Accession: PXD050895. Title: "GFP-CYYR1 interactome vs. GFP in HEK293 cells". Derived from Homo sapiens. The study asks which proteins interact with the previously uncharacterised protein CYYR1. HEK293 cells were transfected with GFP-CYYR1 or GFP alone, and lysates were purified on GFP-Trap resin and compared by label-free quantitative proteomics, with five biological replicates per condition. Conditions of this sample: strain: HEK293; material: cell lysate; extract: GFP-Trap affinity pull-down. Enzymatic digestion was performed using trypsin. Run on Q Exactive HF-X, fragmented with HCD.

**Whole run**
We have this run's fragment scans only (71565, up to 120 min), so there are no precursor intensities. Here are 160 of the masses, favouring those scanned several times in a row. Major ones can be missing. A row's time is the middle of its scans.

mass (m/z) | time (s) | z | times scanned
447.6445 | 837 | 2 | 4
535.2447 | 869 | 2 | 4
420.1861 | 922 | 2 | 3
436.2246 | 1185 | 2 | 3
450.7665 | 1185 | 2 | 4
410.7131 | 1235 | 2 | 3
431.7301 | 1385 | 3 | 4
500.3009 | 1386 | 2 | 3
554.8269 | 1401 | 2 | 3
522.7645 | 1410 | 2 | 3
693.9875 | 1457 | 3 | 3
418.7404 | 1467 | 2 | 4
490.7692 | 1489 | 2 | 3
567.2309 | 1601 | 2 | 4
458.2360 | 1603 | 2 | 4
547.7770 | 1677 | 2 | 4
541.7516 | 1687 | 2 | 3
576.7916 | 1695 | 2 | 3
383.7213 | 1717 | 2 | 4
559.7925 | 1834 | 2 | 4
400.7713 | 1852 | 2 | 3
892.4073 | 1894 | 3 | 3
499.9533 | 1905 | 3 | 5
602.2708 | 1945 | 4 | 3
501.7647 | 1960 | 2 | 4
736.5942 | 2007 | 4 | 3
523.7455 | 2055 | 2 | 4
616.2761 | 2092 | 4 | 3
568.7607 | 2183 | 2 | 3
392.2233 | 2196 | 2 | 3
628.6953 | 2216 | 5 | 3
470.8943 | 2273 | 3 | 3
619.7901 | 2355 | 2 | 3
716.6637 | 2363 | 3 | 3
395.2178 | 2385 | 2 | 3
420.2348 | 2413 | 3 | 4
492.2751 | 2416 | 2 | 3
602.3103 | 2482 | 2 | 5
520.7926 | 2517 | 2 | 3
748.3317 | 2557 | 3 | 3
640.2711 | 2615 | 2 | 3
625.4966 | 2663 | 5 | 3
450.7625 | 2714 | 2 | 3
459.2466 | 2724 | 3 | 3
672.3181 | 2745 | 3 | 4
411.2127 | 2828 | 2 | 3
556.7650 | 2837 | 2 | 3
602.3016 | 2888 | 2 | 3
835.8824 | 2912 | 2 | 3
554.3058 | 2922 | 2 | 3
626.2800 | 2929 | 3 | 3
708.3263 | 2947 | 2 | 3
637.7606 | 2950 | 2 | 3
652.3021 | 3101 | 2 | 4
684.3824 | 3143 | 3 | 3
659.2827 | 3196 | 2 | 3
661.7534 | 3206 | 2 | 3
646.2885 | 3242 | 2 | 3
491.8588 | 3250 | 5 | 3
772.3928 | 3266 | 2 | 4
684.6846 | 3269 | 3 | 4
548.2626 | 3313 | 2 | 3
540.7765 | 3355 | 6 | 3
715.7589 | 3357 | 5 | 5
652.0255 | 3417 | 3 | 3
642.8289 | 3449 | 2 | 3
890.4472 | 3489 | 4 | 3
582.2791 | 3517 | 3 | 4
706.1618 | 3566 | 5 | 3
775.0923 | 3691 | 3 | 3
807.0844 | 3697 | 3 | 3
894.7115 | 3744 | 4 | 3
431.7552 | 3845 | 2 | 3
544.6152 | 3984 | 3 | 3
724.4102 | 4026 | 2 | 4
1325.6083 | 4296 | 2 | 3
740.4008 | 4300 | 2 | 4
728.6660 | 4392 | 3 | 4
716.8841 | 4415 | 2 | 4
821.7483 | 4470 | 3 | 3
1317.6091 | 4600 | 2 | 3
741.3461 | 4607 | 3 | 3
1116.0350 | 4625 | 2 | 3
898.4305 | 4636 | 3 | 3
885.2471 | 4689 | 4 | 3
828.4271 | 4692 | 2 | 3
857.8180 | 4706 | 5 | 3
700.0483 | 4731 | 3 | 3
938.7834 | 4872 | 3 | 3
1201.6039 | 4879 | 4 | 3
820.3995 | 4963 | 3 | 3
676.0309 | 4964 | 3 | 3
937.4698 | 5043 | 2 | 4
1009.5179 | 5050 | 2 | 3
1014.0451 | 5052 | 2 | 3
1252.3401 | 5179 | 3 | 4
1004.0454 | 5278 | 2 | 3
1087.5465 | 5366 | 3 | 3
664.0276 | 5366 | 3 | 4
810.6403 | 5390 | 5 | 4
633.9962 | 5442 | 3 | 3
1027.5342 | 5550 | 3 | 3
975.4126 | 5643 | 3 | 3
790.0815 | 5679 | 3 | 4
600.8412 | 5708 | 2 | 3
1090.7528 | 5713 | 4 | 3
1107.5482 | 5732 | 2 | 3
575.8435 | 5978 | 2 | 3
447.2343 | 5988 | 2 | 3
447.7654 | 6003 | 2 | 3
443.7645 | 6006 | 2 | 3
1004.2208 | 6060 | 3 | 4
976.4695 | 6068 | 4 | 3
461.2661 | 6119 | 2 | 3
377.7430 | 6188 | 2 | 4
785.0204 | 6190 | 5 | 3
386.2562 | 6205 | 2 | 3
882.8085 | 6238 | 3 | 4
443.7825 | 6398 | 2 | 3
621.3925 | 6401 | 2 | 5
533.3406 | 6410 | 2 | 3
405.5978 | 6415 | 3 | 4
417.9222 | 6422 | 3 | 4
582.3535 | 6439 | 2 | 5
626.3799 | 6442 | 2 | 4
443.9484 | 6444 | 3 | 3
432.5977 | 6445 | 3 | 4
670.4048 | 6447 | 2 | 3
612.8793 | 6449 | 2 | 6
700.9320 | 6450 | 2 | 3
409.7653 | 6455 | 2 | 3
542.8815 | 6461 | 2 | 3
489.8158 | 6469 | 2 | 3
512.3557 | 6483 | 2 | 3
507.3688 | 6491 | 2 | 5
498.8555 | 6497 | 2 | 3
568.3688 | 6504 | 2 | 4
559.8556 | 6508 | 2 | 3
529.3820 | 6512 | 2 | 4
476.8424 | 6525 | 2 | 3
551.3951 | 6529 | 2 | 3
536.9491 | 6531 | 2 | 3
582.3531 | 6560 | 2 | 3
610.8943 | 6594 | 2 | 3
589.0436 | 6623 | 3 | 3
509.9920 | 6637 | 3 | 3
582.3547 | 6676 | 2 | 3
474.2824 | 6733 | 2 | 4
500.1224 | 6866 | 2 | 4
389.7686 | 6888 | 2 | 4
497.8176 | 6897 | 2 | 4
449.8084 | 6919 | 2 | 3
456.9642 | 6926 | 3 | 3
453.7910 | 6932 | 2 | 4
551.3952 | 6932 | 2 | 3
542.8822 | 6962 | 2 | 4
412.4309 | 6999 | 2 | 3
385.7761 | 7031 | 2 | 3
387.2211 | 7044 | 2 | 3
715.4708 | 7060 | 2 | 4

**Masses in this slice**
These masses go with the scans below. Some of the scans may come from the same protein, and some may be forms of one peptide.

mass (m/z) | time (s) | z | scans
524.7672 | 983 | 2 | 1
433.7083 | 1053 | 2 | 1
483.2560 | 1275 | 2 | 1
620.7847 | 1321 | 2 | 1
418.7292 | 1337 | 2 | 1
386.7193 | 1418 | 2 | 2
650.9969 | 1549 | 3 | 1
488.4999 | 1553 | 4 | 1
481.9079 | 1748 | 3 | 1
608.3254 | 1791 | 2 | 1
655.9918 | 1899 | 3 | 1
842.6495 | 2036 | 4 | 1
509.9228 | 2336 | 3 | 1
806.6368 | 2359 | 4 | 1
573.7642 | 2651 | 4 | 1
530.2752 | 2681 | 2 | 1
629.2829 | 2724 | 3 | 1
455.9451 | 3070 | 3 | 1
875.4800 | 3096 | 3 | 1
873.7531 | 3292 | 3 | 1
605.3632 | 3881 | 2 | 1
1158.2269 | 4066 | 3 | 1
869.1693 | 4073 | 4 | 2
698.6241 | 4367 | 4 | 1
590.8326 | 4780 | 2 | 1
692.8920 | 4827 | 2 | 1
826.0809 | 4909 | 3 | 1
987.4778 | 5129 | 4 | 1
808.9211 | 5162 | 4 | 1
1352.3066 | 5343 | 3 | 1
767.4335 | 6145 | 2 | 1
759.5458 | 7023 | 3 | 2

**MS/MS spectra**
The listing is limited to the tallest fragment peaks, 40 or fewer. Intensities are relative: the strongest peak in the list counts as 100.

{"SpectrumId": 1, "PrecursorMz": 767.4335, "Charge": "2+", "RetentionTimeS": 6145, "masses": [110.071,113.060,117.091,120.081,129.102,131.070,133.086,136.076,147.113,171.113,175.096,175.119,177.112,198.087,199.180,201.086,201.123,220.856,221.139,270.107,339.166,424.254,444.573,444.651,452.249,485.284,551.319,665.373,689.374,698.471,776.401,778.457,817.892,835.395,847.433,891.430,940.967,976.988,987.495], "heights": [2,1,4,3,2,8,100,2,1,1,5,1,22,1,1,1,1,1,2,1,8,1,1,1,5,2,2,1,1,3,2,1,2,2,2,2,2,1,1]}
Fragment ions: F immonium at 120.081, y1-H2O at 129.102, y1 at 147.113, y4 at 452.249, y5 at 551.319, y6 at 665.373, y7-H2O at 776.401
Putative IDs: {"KQKLLEENVSAFK": "favoured"}
Source protein: Structural maintenance of chromosomes protein 4 (SMC4, Q9NTJ3), if the peptide is right

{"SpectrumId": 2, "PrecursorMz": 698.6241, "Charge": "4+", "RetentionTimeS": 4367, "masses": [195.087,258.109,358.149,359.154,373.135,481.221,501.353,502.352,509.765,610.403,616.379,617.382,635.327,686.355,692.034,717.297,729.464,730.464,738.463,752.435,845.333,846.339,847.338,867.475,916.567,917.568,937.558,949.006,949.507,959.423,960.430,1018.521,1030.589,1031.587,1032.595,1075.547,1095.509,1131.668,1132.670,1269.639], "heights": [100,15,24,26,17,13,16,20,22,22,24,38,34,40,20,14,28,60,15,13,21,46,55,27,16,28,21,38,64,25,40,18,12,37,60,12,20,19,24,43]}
Fragment ions: b5 at 610.403, y11++ at 635.327, b6 at 738.463, b8 at 937.558, y11 at 1269.639
Putative IDs: {"IRNIIQQAIDAGEVPSYNAFVKESK isolated at M+1": "uncertain"}
Source protein: DnaJ homolog subfamily C member 9 (DNAJC9, Q8WXX5), if the peptide is right

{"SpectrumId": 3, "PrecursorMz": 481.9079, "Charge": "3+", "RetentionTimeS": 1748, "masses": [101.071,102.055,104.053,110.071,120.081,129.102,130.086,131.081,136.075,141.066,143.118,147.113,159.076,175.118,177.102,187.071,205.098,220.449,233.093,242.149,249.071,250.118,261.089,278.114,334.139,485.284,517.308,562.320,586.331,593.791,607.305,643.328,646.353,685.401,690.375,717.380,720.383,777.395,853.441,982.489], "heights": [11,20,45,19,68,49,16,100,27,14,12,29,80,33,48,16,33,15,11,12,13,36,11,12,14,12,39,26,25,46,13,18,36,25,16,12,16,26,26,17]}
Fragment ions: Q immonium at 101.071, E immonium at 102.055, F immonium at 120.081, y1-H2O at 129.102, y1-NH3 at 130.086, a2 at 131.081, Y immonium at 136.075, b2-H2O at 141.066, y1 at 147.113, b2 at 159.076, GF-CO internal at 177.102, GF internal at 205.098, GFE internal at 334.139, y5 at 562.320, y10++ at 593.791, y11++ at 643.328, y6 at 690.375, y7 at 853.441, y8 at 982.489
Putative IDs: {"SAVGFEYQGKTEK": "secure"}
Source protein: Src substrate cortactin (CTTN, Q14247)

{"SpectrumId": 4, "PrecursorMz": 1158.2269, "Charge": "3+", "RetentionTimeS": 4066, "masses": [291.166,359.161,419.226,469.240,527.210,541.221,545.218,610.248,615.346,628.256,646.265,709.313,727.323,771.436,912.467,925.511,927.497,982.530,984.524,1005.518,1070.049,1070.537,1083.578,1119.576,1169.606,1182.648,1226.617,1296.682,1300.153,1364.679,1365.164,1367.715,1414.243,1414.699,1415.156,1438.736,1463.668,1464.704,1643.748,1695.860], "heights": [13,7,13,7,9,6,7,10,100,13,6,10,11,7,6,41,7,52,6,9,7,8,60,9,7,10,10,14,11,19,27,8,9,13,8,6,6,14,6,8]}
Fragment ions: y3 at 291.166, b4 at 359.161, y4 at 419.226, PVQGS internal at 469.240, b6-H2O at 527.210, b6 at 545.218, y6 at 615.346, b7-H2O at 628.256, b7 at 646.265, b8-H2O at 727.323, y8 at 771.436, y20++ at 912.467, y10 at 925.511, y11 at 982.530, y22++ at 1005.518, y23++ at 1070.049, y12 at 1083.578, y24++ at 1119.576, y13 at 1182.648, y26++ at 1226.617, y14 at 1296.682, y27++ at 1300.153, y28++ at 1364.679, y15 at 1367.715, b14 at 1463.668, y30++ at 1464.704, y19 at 1695.860
Putative IDs: {"SVGDGETVEFDVVEGEKGAEAANVTGPGGVPVQGSK": "secure"}
Source protein: Y-box-binding protein 1 (YBX1, P67809)

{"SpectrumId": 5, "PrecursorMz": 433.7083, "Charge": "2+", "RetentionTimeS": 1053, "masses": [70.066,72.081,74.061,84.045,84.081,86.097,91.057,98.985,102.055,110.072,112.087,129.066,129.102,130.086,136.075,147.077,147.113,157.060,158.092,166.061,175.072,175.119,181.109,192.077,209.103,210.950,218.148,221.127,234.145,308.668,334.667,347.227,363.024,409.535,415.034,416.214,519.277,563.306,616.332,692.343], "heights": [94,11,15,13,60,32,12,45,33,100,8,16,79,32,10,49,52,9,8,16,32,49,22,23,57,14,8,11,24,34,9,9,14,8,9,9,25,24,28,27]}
Fragment ions: E-H2O immonium at 84.045, K-NH3 immonium at 84.081, L/I immonium at 86.097, E immonium at 102.055, y1-H2O at 129.102, y1-NH3 at 130.086, a2 at 147.077, y1 at 147.113, b2-H2O at 157.060, b2 at 175.072, y2 at 234.145, y3 at 347.227, y5 at 563.306, y6 at 692.343
Putative IDs: {"SSESELSK": "secure"}
Source protein: Centrosomal protein of 170 kDa (CEP170, Q5SW79)

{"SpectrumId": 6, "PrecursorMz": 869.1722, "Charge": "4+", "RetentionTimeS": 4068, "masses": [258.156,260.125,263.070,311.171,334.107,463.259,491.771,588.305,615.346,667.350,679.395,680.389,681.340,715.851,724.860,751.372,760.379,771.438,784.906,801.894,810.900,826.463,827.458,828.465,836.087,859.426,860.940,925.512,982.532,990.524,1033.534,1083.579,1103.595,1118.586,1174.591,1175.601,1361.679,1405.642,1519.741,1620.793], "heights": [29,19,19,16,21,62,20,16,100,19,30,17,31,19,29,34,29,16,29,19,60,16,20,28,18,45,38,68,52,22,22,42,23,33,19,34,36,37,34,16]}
Fragment ions: PGGV internal at 311.171, y10++ at 463.259, y11++ at 491.771, y6 at 615.346, y8 at 771.438, y9 at 828.465, y10 at 925.512, y11 at 982.532, y12 at 1083.579
Putative IDs: {"SVGDGETVEFDVVEGEKGAEAANVTGPGGVPVQGSK isolated at M+1": "uncertain"}
Source protein: Y-box-binding protein 1 (YBX1, P67809), if the peptide is right

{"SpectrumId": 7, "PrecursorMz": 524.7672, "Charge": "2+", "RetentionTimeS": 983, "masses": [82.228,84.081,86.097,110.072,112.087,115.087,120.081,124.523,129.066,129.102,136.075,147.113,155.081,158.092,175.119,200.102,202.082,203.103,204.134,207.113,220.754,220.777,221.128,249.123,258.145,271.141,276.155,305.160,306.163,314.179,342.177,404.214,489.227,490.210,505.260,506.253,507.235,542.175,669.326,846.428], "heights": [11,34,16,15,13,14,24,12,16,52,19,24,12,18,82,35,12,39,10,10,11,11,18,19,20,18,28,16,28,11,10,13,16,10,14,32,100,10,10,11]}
Fragment ions: K-NH3 immonium at 84.081, b2 at 129.066, b3 at 200.102, y2 at 203.103, b4 at 271.141, b5 at 342.177, b10 at 846.428
Putative IDs: {"GAAAATSSKTPS": "probable"}
Source protein: Leydig cell tumor 10 kDa protein homolog (C19orf53, Q9UNZ5)

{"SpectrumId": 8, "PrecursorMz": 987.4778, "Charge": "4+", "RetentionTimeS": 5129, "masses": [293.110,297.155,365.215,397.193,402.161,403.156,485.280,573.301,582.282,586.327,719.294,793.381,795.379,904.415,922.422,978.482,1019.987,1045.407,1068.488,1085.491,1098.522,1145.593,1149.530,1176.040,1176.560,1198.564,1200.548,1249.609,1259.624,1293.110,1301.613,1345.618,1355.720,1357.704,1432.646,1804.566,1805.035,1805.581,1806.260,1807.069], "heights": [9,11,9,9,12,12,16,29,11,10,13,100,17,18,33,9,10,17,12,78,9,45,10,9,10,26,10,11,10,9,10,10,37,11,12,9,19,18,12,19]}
Fragment ions: YE internal at 293.110, y7++ at 397.193, y5 at 582.282, y7 at 793.381, y8-H2O at 904.415, y8 at 922.422, y9 at 1085.491, b11-H2O at 1098.522, b22-NH3++ at 1176.040, y10 at 1198.564, b23-NH3++ at 1249.609, b24-NH3++ at 1293.110, b24++ at 1301.613, y11 at 1345.618, y12 at 1432.646
Putative IDs: {"FIADGGPEVETIALQNNRENQAFSFLYEPNSQGYK": "uncertain"}
Source protein: SURP and G-patch domain-containing protein 1 (SUGP1, Q8IWZ8), if the peptide is right

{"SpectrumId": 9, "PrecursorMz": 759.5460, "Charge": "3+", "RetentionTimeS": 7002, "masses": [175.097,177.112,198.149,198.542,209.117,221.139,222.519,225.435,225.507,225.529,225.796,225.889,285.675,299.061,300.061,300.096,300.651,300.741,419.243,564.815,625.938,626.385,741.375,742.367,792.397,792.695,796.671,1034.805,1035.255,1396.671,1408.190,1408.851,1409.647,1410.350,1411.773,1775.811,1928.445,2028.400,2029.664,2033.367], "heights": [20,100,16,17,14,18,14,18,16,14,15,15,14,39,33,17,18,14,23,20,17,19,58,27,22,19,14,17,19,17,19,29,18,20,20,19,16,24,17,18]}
Fragment ions: no assignments
Putative IDs: no reliable match

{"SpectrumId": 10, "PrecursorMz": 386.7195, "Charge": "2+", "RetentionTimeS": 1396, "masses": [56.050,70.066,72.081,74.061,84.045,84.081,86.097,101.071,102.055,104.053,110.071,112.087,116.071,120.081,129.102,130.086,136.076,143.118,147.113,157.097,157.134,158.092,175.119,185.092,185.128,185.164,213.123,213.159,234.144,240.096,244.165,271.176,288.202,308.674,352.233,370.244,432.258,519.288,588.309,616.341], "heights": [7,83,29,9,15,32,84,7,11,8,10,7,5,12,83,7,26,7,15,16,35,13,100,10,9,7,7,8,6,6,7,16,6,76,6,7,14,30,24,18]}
Fragment ions: P immonium at 70.066, V immonium at 72.081, R-NH3 immonium at 112.087, a2 at 129.102, b2 at 157.097, y1-NH3 at 158.092, y1 at 175.119, PS internal at 185.092, y6++ at 308.674, y4 at 432.258, y5 at 519.288, y6 at 616.341
Putative IDs: {"GVPSAVSR": "secure"}
Source protein: Gamma-tubulin complex component 3 (TUBGCP3, Q96CW5)

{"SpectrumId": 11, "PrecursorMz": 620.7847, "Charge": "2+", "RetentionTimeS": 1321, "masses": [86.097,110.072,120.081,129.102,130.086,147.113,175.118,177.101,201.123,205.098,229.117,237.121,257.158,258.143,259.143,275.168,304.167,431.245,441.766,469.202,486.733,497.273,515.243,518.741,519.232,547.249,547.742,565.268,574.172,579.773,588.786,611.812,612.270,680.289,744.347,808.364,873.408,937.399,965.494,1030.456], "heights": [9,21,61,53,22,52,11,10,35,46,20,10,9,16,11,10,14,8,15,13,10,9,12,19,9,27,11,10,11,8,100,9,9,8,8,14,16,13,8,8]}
Fragment ions: F immonium at 120.081, y1-H2O at 129.102, y1-NH3 at 130.086, y1 at 147.113, a2 at 177.101, VE-CO internal at 201.123, b2 at 205.098, VE internal at 229.117, b3 at 304.167, y7++ at 469.202, y8++ at 518.741, y9++ at 547.249, b9++ at 547.742, y4 at 565.268, precursor-CH4SO++ at 588.786, precursor-NH3++ at 612.270, y6 at 808.364, y7-CH4SO at 873.408, y7 at 937.399, b9-CH4SO at 1030.456
Putative IDs: {"FGVEQDRM(ox)DK": "secure"}
Source protein: Src substrate cortactin (CTTN, Q14247)

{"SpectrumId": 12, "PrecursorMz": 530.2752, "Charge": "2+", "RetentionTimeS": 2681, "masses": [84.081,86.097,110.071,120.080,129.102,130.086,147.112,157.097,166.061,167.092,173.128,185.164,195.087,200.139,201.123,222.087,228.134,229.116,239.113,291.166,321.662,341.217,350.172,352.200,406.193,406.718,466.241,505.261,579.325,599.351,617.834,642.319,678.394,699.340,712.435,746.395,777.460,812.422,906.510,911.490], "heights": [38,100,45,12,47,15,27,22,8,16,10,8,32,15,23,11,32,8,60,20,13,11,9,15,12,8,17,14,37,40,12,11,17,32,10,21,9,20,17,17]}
Fragment ions: L/I immonium at 86.097, a2 at 201.123, b2 at 229.116
Putative IDs: {"DLEQAISQR": "uncertain"}
Source protein: Transcription factor p65 (RELA, Q04206), if the peptide is right

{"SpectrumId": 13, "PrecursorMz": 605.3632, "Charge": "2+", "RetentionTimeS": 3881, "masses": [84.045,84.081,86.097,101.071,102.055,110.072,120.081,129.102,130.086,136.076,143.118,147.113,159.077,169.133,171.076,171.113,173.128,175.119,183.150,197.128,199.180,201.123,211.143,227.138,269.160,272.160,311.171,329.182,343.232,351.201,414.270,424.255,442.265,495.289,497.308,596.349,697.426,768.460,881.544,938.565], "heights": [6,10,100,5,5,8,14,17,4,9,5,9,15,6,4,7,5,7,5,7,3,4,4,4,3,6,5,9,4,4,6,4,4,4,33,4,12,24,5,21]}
Fragment ions: K-NH3 immonium at 84.081, L/I immonium at 86.097, y1-H2O at 129.102, y1-NH3 at 130.086, GL-CO internal at 143.118, y1 at 147.113, b2 at 159.077, PV-CO internal at 169.133, GL internal at 171.113, SL-CO internal at 173.128, LP-CO internal at 183.150, PV internal at 197.128, SL internal at 201.123, LP internal at 211.143, b3 at 272.160, b4-H2O at 311.171, b4 at 329.182, y3 at 343.232, PGPV internal at 351.201, a5 at 414.270, b5-H2O at 424.255, b5 at 442.265, b6-H2O at 495.289, y5 at 497.308, y7 at 697.426, y8 at 768.460, y9 at 881.544, y10 at 938.565
Putative IDs: {"TGLGLASLPGPVK": "secure"}
Source protein: SURP and G-patch domain-containing protein 1 (SUGP1, Q8IWZ8)

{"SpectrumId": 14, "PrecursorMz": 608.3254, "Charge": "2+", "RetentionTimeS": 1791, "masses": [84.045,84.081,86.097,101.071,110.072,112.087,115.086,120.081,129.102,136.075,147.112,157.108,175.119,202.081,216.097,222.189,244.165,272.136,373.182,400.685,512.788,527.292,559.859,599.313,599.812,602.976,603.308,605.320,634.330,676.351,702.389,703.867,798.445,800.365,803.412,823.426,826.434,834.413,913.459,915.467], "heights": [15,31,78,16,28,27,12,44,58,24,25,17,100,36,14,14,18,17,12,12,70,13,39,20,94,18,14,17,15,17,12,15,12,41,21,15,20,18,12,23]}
Fragment ions: E-H2O immonium at 84.045, L/I immonium at 86.097, Q immonium at 101.071, R-NH3 immonium at 112.087, y1-H2O at 157.108, y1 at 175.119, b2 at 272.136, y3-NH3 at 373.182, precursor-H2O++ at 599.313, precursor-NH3++ at 599.812, y6 at 702.389, a7 at 798.445, b7 at 826.434, b8 at 913.459
Putative IDs: {"RDLEQAISQR": "secure"}
Source protein: Transcription factor p65 (RELA, Q04206)

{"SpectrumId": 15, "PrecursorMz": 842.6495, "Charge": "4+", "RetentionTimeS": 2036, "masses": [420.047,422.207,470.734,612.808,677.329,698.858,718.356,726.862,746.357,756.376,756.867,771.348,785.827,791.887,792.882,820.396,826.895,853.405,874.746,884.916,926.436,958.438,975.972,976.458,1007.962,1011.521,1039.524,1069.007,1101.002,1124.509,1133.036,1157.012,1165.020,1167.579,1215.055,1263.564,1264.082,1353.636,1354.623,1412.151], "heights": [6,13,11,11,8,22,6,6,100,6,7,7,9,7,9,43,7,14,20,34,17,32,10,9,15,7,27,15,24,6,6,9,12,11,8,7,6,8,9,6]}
Fragment ions: b7++ at 422.207, b8++ at 470.734, b11++ at 612.808, b12++ at 677.329, y13++ at 698.858, b13-NH3++ at 718.356, b13++ at 726.862, b6 at 746.357, y14++ at 756.376, y15++ at 791.887, y16++ at 820.396, y25+++ at 874.746, y17++ at 884.916, y18-CH4SO++ at 926.436, y18++ at 958.438, y19-CH4SO++ at 975.972, y19++ at 1007.962, b9 at 1039.524, y21-CH4SO++ at 1069.007, y21++ at 1101.002, y22-CH4SO++ at 1133.036, y22++ at 1165.020, b10 at 1167.579, b12 at 1353.636, y27++ at 1412.151
Putative IDs: {"RPQYSNPPVQGEVM(ox)EGADNQGAGEQGRPVRQ": "probable"}
Source protein: Y-box-binding protein 1 (YBX1, P67809)

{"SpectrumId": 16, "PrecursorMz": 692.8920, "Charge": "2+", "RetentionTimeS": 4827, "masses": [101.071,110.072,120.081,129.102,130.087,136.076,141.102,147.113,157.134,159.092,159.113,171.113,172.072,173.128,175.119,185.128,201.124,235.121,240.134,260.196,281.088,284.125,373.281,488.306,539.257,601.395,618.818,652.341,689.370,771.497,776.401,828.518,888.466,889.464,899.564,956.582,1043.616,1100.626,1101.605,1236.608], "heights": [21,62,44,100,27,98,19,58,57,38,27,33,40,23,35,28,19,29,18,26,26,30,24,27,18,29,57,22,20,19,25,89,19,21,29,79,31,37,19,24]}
Fragment ions: y1-H2O at 129.102, y1-NH3 at 130.087, y1 at 147.113, b2 at 171.113, y2 at 260.196, y3 at 373.281, y4 at 488.306, b7-H2O at 539.257, y5 at 601.395, y7 at 771.497, y8 at 828.518, y9 at 899.564, y10 at 956.582, y11 at 1043.616, y12 at 1100.626
Putative IDs: {"LGNGSGAGGILDLLK": "secure"}
Source protein: Histone lysine demethylase PHF8 (PHF8, Q9UPP1)

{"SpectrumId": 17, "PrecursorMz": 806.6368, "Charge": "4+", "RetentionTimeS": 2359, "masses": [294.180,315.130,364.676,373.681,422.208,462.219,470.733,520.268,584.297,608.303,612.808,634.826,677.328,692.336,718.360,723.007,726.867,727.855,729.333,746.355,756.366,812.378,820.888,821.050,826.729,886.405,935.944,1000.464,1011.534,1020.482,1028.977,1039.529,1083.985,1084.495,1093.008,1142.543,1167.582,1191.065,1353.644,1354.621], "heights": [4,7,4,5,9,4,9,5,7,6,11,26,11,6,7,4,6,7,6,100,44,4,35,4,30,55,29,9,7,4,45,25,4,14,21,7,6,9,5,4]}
Compared with scan 15, the neutral mass is about 144.05 Da lighter. Recurring here: scan 15's b7++, b8++, b9, b10, b11++, b12, b12++ and b13++. Shifted by that mass, divided by the ion's charge: scan 15's y18++ to 886.405 (y17++ here), y19++ to 935.944 (y18++ here), y21++ to 1028.977 (y20++ here), y22++ to 1093.008 (y21++ here), y25+++ to 826.729 (y24+++ here).
Fragment ions: PPV internal at 294.180, QGE internal at 315.130, b6-H2O++ at 364.676, b6++ at 373.681, b7++ at 422.208, b8-NH3++ at 462.219, b8++ at 470.733, b9++ at 520.268, b10++ at 584.297, PPVQGE internal at 608.303, b11++ at 612.808, y12++ at 634.826, b12++ at 677.328, y13++ at 692.336, a6 at 718.360, b13++ at 726.867, y14++ at 727.855, b6-NH3 at 729.333, b6 at 746.355, y15++ at 756.366, y16-NH3++ at 812.378, y16++ at 820.888, y24+++ at 826.729, y17++ at 886.405, y18++ at 935.944, y19++ at 1000.464, a9 at 1011.534, y20++ at 1028.977, b9 at 1039.529, y21-NH3++ at 1084.495, y21++ at 1093.008, y22++ at 1142.543, b10 at 1167.582, y23++ at 1191.065, b12 at 1353.644
Putative IDs: {"RPQYSNPPVQGEVMEGADNQGAGEQGRPVR": "probable"}
Source protein: Y-box-binding protein 1 (YBX1, P67809)

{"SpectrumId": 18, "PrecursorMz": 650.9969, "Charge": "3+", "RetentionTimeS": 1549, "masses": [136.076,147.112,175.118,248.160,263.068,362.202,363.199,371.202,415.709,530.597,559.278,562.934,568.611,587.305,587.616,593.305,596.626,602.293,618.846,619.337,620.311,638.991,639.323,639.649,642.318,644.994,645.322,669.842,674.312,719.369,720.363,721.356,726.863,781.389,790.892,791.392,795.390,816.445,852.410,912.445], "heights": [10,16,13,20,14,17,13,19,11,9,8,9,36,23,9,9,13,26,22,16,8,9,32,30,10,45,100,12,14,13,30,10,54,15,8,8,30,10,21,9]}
Fragment ions: Y immonium at 136.076, y1 at 147.112, y2 at 248.160, y3 at 362.202, b3 at 371.202, b7++ at 415.709, b5 at 559.278, b10++ at 620.311, precursor-H2O+++ at 644.994, precursor-NH3+++ at 645.322, b11++ at 669.842, b6 at 674.312, b12++ at 726.863, y13++ at 790.892, y13++ iso1 at 791.392, b13++ at 795.390, b14++ at 852.410, b8-NH3 at 912.445
Putative IDs: {"RVDSTDRVYFVNHNTK": "secure"}
Source protein: NEDD4-like E3 ubiquitin-protein ligase WWP1 (WWP1, Q9H0M0)

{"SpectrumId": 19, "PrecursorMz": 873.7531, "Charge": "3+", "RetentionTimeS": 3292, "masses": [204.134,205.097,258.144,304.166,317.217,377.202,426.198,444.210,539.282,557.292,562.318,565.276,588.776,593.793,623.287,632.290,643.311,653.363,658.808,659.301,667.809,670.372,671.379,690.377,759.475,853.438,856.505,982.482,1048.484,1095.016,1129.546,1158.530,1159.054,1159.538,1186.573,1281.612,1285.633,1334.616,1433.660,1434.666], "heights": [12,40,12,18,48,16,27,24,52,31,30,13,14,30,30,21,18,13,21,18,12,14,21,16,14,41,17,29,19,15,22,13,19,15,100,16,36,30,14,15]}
Compared with scan 3, the neutral mass is about 1175.54 Da heavier. Recurring here: scan 3's y5, y6, y7, y8 and y10++. Moved by the same mass: scan 3's b2 to 1334.616 (b12 here).
Fragment ions: b2 at 205.097, y2-H2O at 258.144, b3 at 304.166, y3 at 377.202, y5 at 562.318, y9++ at 565.276, b10++ at 588.776, y10++ at 593.793, b11-H2O++ at 623.287, b11++ at 632.290, b12-H2O++ at 658.808, b12-NH3++ at 659.301, b12++ at 667.809, y6 at 690.377, y7 at 853.438, y8 at 982.482, b9 at 1048.484, y9 at 1129.546, y10 at 1186.573, y11 at 1285.633, b12 at 1334.616
Putative IDs: {"FGVQMDRVDQSAVGFEYQGKTEK": "secure"}
Source protein: Src substrate cortactin (CTTN, Q14247)

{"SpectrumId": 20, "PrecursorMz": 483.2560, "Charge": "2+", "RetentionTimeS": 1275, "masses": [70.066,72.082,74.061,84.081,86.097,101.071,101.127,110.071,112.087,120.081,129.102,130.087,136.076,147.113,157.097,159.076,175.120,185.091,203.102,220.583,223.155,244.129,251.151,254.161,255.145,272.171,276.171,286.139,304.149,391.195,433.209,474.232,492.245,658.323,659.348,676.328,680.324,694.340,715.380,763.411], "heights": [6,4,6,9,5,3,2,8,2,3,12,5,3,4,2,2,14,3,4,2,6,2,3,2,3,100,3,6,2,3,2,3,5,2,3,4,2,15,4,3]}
Fragment ions: P immonium at 70.066, a1 at 74.061, K-NH3 immonium at 84.081, R-NH3 immonium at 112.087, F immonium at 120.081, y1 at 175.120, b2-H2O at 185.091, b2 at 203.102, KD internal at 244.129, y2-H2O at 254.161, y2-NH3 at 255.145, y2 at 272.171, FK internal at 276.171, b3-H2O at 286.139, b3 at 304.149, FKD internal at 391.195, b4-H2O at 433.209, TFKD internal at 492.245, b6-H2O at 676.328, b6 at 694.340, y6 at 763.411
Putative IDs: {"TTTFKDPR": "secure"}
Source protein: NEDD4-like E3 ubiquitin-protein ligase WWP1 (WWP1, Q9H0M0) (or a close relative)

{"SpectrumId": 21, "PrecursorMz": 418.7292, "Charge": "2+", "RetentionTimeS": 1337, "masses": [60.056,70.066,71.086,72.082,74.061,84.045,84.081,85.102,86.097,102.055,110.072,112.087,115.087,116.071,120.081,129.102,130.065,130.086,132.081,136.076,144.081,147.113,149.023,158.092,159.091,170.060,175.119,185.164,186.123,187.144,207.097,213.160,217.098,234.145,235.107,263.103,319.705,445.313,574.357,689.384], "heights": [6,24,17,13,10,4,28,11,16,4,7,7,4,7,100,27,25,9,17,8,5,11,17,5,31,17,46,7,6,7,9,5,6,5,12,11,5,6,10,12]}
Fragment ions: E-H2O immonium at 84.045, K-NH3 immonium at 84.081, L/I immonium at 86.097, E immonium at 102.055, F immonium at 120.081, y1-H2O at 129.102, y1-NH3 at 130.086, y1 at 147.113, a2 at 235.107, b2 at 263.103, y4 at 445.313, y5 at 574.357, y6 at 689.384
Putative IDs: {"FDEGKLK": "probable"}
Source protein: Calponin-3 (CNN3, Q15417)

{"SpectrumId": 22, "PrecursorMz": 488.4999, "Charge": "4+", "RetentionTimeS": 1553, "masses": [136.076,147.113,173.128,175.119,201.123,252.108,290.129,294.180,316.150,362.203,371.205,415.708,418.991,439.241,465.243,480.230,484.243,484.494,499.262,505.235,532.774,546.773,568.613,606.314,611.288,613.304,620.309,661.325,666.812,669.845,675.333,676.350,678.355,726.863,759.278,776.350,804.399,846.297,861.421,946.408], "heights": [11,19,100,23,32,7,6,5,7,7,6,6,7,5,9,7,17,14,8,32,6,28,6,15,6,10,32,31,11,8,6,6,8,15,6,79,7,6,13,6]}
The same neutral mass as scan 18, at another charge and at about the same time. The peaks in common include that scan's b3, b7++, b10++, b11++, b12++, y1 and y3.
Fragment ions: Y immonium at 136.076, y1 at 147.113, y3 at 362.203, b3 at 371.205, b7++ at 415.708, b8++ at 465.243, precursor-NH3++++ at 484.243, precursor-NH3++++ iso1 at 484.494, y4 at 499.262, b9++ at 546.773, b14+++ at 568.613, y5 at 613.304, b10++ at 620.309, b11-NH3++ at 661.325, b11++ at 669.845, b12++ at 726.863
Putative IDs: {"RVDSTDRVYFVNHNTK": "secure"}
Source protein: NEDD4-like E3 ubiquitin-protein ligase WWP1 (WWP1, Q9H0M0)

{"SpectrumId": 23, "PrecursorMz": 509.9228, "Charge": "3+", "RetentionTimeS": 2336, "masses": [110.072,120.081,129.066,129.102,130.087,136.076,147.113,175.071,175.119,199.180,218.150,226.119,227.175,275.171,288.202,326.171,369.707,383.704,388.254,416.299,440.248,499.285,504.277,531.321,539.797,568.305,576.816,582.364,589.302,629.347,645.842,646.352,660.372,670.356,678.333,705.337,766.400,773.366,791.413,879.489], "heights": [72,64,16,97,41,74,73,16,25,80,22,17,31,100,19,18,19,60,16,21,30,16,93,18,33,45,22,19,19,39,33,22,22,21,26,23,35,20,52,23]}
Fragment ions: F immonium at 120.081, y1-H2O at 129.102, y1-NH3 at 130.087, Y immonium at 136.076, y1 at 147.113, a2 at 175.071, y3 at 416.299, y4 at 531.321, y5 at 660.372, b6 at 705.337
Putative IDs: {"DSFRQAYEDLRK": "probable"}
Source protein: Structural maintenance of chromosomes protein 4 (SMC4, Q9NTJ3)

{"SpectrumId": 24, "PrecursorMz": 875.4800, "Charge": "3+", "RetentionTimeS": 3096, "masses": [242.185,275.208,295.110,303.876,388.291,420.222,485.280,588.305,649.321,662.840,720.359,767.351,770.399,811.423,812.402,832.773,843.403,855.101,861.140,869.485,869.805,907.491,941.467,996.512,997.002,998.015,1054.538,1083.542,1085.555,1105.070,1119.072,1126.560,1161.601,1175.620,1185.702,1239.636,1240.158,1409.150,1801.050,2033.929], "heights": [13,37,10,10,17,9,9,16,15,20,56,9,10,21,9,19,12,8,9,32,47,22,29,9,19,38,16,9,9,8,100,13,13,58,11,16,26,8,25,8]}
Fragment ions: IK internal at 242.185, y2 at 275.208, y3 at 388.291, b11++ at 662.840, b12++ at 720.359, b7 at 811.423, precursor-H2O+++ at 869.485, precursor-NH3+++ at 869.805, y17++ at 907.491, b18++ at 941.467, b19++ at 998.015, b20++ at 1054.538, b21++ at 1119.072, b22++ at 1175.620, y12 at 1185.702
Putative IDs: {"IVSRPEELREDDVGTGAGLLEIKK": "probable"}
Source protein: T-complex protein 1 subunit gamma (CCT3, P49368)

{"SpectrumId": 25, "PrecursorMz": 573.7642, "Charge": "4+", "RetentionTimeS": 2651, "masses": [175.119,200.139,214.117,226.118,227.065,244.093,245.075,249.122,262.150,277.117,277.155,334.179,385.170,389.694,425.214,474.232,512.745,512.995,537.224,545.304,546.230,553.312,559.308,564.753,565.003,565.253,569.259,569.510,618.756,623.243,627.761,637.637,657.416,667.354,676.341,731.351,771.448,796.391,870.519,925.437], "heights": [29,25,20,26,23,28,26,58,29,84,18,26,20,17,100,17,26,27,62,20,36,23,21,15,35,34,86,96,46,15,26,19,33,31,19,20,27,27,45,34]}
Fragment ions: y1 at 175.119, b2-H2O at 227.065, EN internal at 244.093, b2 at 245.075, FE-CO internal at 249.122, y2 at 262.150, FE internal at 277.117, y4++ at 277.155, y5++ at 334.179, y6-H2O++ at 389.694, y3 at 425.214, y16++++ at 512.745, y16++++ iso1 at 512.995, b9-H2O++ at 537.224, b9++ at 546.230, y4 at 553.312, precursor-H2O++++ at 569.259, precursor-NH3++++ at 569.510, b10-H2O++ at 618.756, b10++ at 627.761, y15+++ at 637.637, y5 at 667.354, y6 at 796.391, y7 at 925.437
Putative IDs: {"EDHGRGYFEYIEENKYSR": "secure"}
Source protein: Heterogeneous nuclear ribonucleoprotein U (HNRNPU, Q00839)

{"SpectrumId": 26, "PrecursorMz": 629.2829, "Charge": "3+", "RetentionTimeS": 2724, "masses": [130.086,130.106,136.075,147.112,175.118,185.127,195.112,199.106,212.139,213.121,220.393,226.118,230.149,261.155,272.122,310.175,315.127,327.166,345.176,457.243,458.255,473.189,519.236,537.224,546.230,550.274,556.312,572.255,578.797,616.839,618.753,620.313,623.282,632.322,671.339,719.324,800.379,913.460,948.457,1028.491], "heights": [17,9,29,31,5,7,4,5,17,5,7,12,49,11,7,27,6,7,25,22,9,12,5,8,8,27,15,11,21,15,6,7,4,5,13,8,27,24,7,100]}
Compared with scan 25, the neutral mass is about 406.20 Da lighter. Recurring here: scan 25's b9++. Moved by the same mass: that scan's y4 to 147.112 (y1 here), y5 to 261.155 (y2 here), y7 to 519.236 (y4 here).
Fragment ions: y1-NH3 at 130.086, Y immonium at 136.075, y1 at 147.112, y2 at 261.155, y4 at 519.236, b9-H2O++ at 537.224, b9++ at 546.230, b10-H2O++ at 618.753, precursor-H2O+++ at 623.282, y5 at 632.322
Putative IDs: {"EDHGRGYFEYIEENK": "probable"}
Source protein: Heterogeneous nuclear ribonucleoprotein U (HNRNPU, Q00839)
Likely co-fragmented peptide: TKDIEDVFYK (2+, m/z 629.32): b2 at 230.149, y2 at 310.175, b3 at 345.176, y3 at 457.243, y4 at 556.312, y5 at 671.339, y6 at 800.379, y7 at 913.460, y8 at 1028.491

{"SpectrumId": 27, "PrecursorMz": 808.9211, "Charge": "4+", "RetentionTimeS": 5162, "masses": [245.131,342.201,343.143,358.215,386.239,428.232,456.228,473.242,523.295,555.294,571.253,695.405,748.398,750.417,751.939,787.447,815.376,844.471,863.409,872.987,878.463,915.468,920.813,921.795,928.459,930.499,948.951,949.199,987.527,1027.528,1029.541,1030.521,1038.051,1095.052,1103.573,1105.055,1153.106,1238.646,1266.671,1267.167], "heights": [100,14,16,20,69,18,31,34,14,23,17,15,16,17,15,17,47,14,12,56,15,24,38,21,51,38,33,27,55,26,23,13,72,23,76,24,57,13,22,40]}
Fragment ions: b2 at 245.131, LLD internal at 342.201, PMGG internal at 343.143, b3 at 358.215, y4 at 386.239, PMGGI internal at 456.228, b4 at 473.242, y5 at 523.295, PMGGIV internal at 555.294, y12++ at 695.405, y7 at 750.417, y13++ at 751.939, b8 at 815.376, y15++ at 844.471, y16++ at 872.987, y26+++ at 920.813, b9 at 928.459, y17++ at 930.499, y18++ at 987.527, b10 at 1027.528, y19++ at 1038.051, y20-NH3++ at 1095.052, y20++ at 1103.573, y21++ at 1153.106, y24++ at 1266.671, y24++ iso1 at 1267.167
Putative IDs: {"MLLDPMGGIVMTNDGNAILREIQVQHPAAK": "secure"}
Source protein: T-complex protein 1 subunit gamma (CCT3, P49368)

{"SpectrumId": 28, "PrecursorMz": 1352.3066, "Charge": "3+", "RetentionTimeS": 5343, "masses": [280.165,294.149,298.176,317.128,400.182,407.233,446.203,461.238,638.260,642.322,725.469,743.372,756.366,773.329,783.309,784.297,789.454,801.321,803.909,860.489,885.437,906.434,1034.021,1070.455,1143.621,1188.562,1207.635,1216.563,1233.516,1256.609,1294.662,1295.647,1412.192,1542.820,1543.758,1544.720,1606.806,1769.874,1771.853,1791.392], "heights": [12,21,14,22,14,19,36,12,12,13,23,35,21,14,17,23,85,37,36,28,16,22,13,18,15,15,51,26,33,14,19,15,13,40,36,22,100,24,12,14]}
Fragment ions: PSL-H2O internal at 280.165, y2 at 294.149, PSL internal at 298.176, b3 at 317.128, PTNS internal at 400.182, y3 at 407.233, PAYN internal at 446.203, PSLY internal at 461.238, b6 at 638.260, a7 at 773.329, b7-H2O at 783.309, b7-NH3 at 784.297, y7 at 789.454, b7 at 801.321, y15++ at 803.909, y8 at 860.489, y16++ at 885.437, y19++ at 1034.021, b10 at 1070.455, y11 at 1207.635, b11 at 1233.516, y23++ at 1256.609, y12 at 1294.662, y15-CH4SO at 1542.820, y15 at 1606.806, y16 at 1769.874
Putative IDs: {"NMAYTGYPTAYPAAAPAYNPSLYPTNSPSYAPATLLM(ox)K": "probable"}
Source protein: Isoform 2 of Protein FAM168A (FAM168A, Q92567-2) (or a close relative)

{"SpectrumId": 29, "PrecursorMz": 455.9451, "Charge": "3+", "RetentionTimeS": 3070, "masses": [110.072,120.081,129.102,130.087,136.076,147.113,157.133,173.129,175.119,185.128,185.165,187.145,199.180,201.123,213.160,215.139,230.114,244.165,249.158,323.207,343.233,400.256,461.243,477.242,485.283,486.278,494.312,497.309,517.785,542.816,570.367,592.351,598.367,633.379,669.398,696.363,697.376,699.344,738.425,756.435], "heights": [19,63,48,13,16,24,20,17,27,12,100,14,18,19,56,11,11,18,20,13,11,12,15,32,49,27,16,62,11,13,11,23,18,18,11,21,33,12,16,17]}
Compared with scan 13, this peptide measures about 156.10 Da heavier. Recurring here: that scan's y1, y3 and y5. Shifted by that mass: that scan's b4 to 485.283 (b5 here), b5 to 598.367 (b6 here).
Fragment ions: y1-H2O at 129.102, y1-NH3 at 130.087, y1 at 147.113, y5++ at 249.158, y3 at 343.233, y4 at 400.256, b5 at 485.283, y5 at 497.309, b6 at 598.367, b7 at 669.398, b8-H2O at 738.425, b8 at 756.435
Putative IDs: {"RTGLGLASLPGPVK": "secure"}
Source protein: SURP and G-patch domain-containing protein 1 (SUGP1, Q8IWZ8)

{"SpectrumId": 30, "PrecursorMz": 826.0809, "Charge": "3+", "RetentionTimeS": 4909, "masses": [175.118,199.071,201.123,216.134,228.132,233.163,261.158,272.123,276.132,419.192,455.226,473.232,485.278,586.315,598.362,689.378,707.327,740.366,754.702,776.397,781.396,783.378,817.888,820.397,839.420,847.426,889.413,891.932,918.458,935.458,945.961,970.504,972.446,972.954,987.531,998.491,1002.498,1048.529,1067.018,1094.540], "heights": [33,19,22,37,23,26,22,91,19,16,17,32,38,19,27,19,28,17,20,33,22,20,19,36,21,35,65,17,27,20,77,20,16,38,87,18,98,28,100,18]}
Fragment ions: y1 at 175.118, b5-H2O at 455.226, b5 at 473.232, b6 at 586.315, y6 at 707.327, precursor-NH3+++ at 820.397, y15++ at 889.413, y16++ at 945.961, y17++ at 1002.498, y18++ at 1067.018
Putative IDs: {"GASKEILSEVERNLQDAMQVCR": "probable"}
Source protein: T-complex protein 1 subunit gamma (CCT3, P49368)

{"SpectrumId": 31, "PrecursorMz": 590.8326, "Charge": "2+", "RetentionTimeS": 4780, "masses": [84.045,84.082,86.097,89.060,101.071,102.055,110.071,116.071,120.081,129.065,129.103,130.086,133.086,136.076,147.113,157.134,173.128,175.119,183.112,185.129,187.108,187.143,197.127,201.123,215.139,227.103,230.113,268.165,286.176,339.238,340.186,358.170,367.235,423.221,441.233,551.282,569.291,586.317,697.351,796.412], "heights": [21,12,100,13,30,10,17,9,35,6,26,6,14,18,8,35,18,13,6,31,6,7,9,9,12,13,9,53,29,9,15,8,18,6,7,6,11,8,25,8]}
Fragment ions: no assignments
Putative IDs: unidentified

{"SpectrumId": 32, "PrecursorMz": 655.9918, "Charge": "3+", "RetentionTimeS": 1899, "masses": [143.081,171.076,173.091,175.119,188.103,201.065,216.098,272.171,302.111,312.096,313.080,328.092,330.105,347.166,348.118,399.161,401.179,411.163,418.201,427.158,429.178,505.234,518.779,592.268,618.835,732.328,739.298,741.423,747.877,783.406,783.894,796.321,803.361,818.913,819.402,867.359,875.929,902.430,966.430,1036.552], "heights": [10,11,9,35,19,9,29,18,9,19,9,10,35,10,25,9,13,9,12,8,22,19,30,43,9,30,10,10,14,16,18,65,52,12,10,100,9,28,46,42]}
Fragment ions: y1 at 175.119, a2 at 188.103, b2 at 216.098, b4 at 401.179, y8++ at 518.779, y10++ at 618.835, y12++ at 747.877, y13++ at 783.406, y14++ at 818.913, b15-NH3++ at 819.402, y15++ at 875.929, y8 at 1036.552
Putative IDs: {"NTNAAEESLPEIQKEHR": "probable"}
Source protein: Structural maintenance of chromosomes protein 4 (SMC4, Q9NTJ3)

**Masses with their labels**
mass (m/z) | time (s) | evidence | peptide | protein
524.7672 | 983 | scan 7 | GAAAATSSKTPS | C19orf53
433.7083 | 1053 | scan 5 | SSESELSK | CEP170
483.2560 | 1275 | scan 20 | TTTFKDPR | WWP1 (or a close relative)
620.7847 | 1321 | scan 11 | FGVEQDRM(ox)DK | CTTN
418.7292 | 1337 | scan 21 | FDEGKLK | CNN3
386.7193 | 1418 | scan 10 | GVPSAVSR | TUBGCP3
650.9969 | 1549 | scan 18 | RVDSTDRVYFVNHNTK | WWP1
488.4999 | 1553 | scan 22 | RVDSTDRVYFVNHNTK | WWP1
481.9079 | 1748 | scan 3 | SAVGFEYQGKTEK | CTTN
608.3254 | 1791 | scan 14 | RDLEQAISQR | RELA
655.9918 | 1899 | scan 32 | NTNAAEESLPEIQKEHR | SMC4
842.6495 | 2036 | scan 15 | RPQYSNPPVQGEVM(ox)EGADNQGAGEQGRPVRQ | YBX1
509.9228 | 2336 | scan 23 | DSFRQAYEDLRK | SMC4
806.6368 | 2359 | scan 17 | RPQYSNPPVQGEVMEGADNQGAGEQGRPVR | YBX1
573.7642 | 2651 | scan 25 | EDHGRGYFEYIEENKYSR | HNRNPU
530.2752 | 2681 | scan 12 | DLEQAISQR (only a guess) | RELA, if the peptide is right
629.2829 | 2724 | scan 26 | EDHGRGYFEYIEENK | HNRNPU
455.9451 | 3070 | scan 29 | RTGLGLASLPGPVK | SUGP1
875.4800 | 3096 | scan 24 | IVSRPEELREDDVGTGAGLLEIKK | CCT3
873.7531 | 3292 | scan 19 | FGVQMDRVDQSAVGFEYQGKTEK | CTTN
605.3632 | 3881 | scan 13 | TGLGLASLPGPVK | SUGP1
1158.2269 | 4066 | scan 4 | SVGDGETVEFDVVEGEKGAEAANVTGPGGVPVQGSK | YBX1
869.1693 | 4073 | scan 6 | SVGDGETVEFDVVEGEKGAEAANVTGPGGVPVQGSK isolated at M+1 (uncertain) | YBX1, if the peptide is right
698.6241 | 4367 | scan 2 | IRNIIQQAIDAGEVPSYNAFVKESK isolated at M+1 (uncertain) | DNAJC9, if the peptide is right
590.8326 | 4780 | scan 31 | unknown | -
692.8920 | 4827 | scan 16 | LGNGSGAGGILDLLK | PHF8
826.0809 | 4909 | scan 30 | GASKEILSEVERNLQDAMQVCR | CCT3
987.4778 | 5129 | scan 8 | FIADGGPEVETIALQNNRENQAFSFLYEPNSQGYK (uncertain) | SUGP1, if the peptide is right
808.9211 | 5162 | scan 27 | MLLDPMGGIVMTNDGNAILREIQVQHPAAK | CCT3
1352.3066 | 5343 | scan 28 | NMAYTGYPTAYPAAAPAYNPSLYPTNSPSYAPATLLM(ox)K | FAM168A (or a close relative)
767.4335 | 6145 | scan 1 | KQKLLEENVSAFK (uncertain) | SMC4, if the peptide is right
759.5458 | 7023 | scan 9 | unknown | -

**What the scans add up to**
- Scans 3, 11 and 19: 3 peptides of Src substrate cortactin (CTTN, Q14247). These scans cover residues 88-97 and 125-147 of its 550 residues.
- Scans 4, 15 and 17: 3 peptides of Y-box-binding protein 1 (YBX1, P67809). These scans cover residues 102-137 and 205-235 of its 324 residues. Scan 6 may belong here too.
- Scans 13 and 29: 2 peptides of SURP and G-patch domain-containing protein 1 (SUGP1, Q8IWZ8). These scans cover residues 131-144 of its 645 residues. Scan 8 may belong here too.
- Scans 18, 20 and 22: 2 peptides of NEDD4-like E3 ubiquitin-protein ligase WWP1 (WWP1, Q9H0M0). These scans cover residues 465-480 and 521-528 of its 922 residues. 1 of the peptides could also come from a close relative.
- Scans 23 and 32: 2 peptides of Structural maintenance of chromosomes protein 4 (SMC4, Q9NTJ3). These scans cover residues 975-991 and 1118-1129 of its 1288 residues. Scan 1 may belong here too.
- Scans 24, 27 and 30: 3 peptides of T-complex protein 1 subunit gamma (CCT3, P49368). These scans cover residues 49-78, 331-354 and 378-399 of its 545 residues.
- Scans 25 and 26: 2 peptides of Heterogeneous nuclear ribonucleoprotein U (HNRNPU, Q00839). These scans cover residues 251-268 of its 825 residues.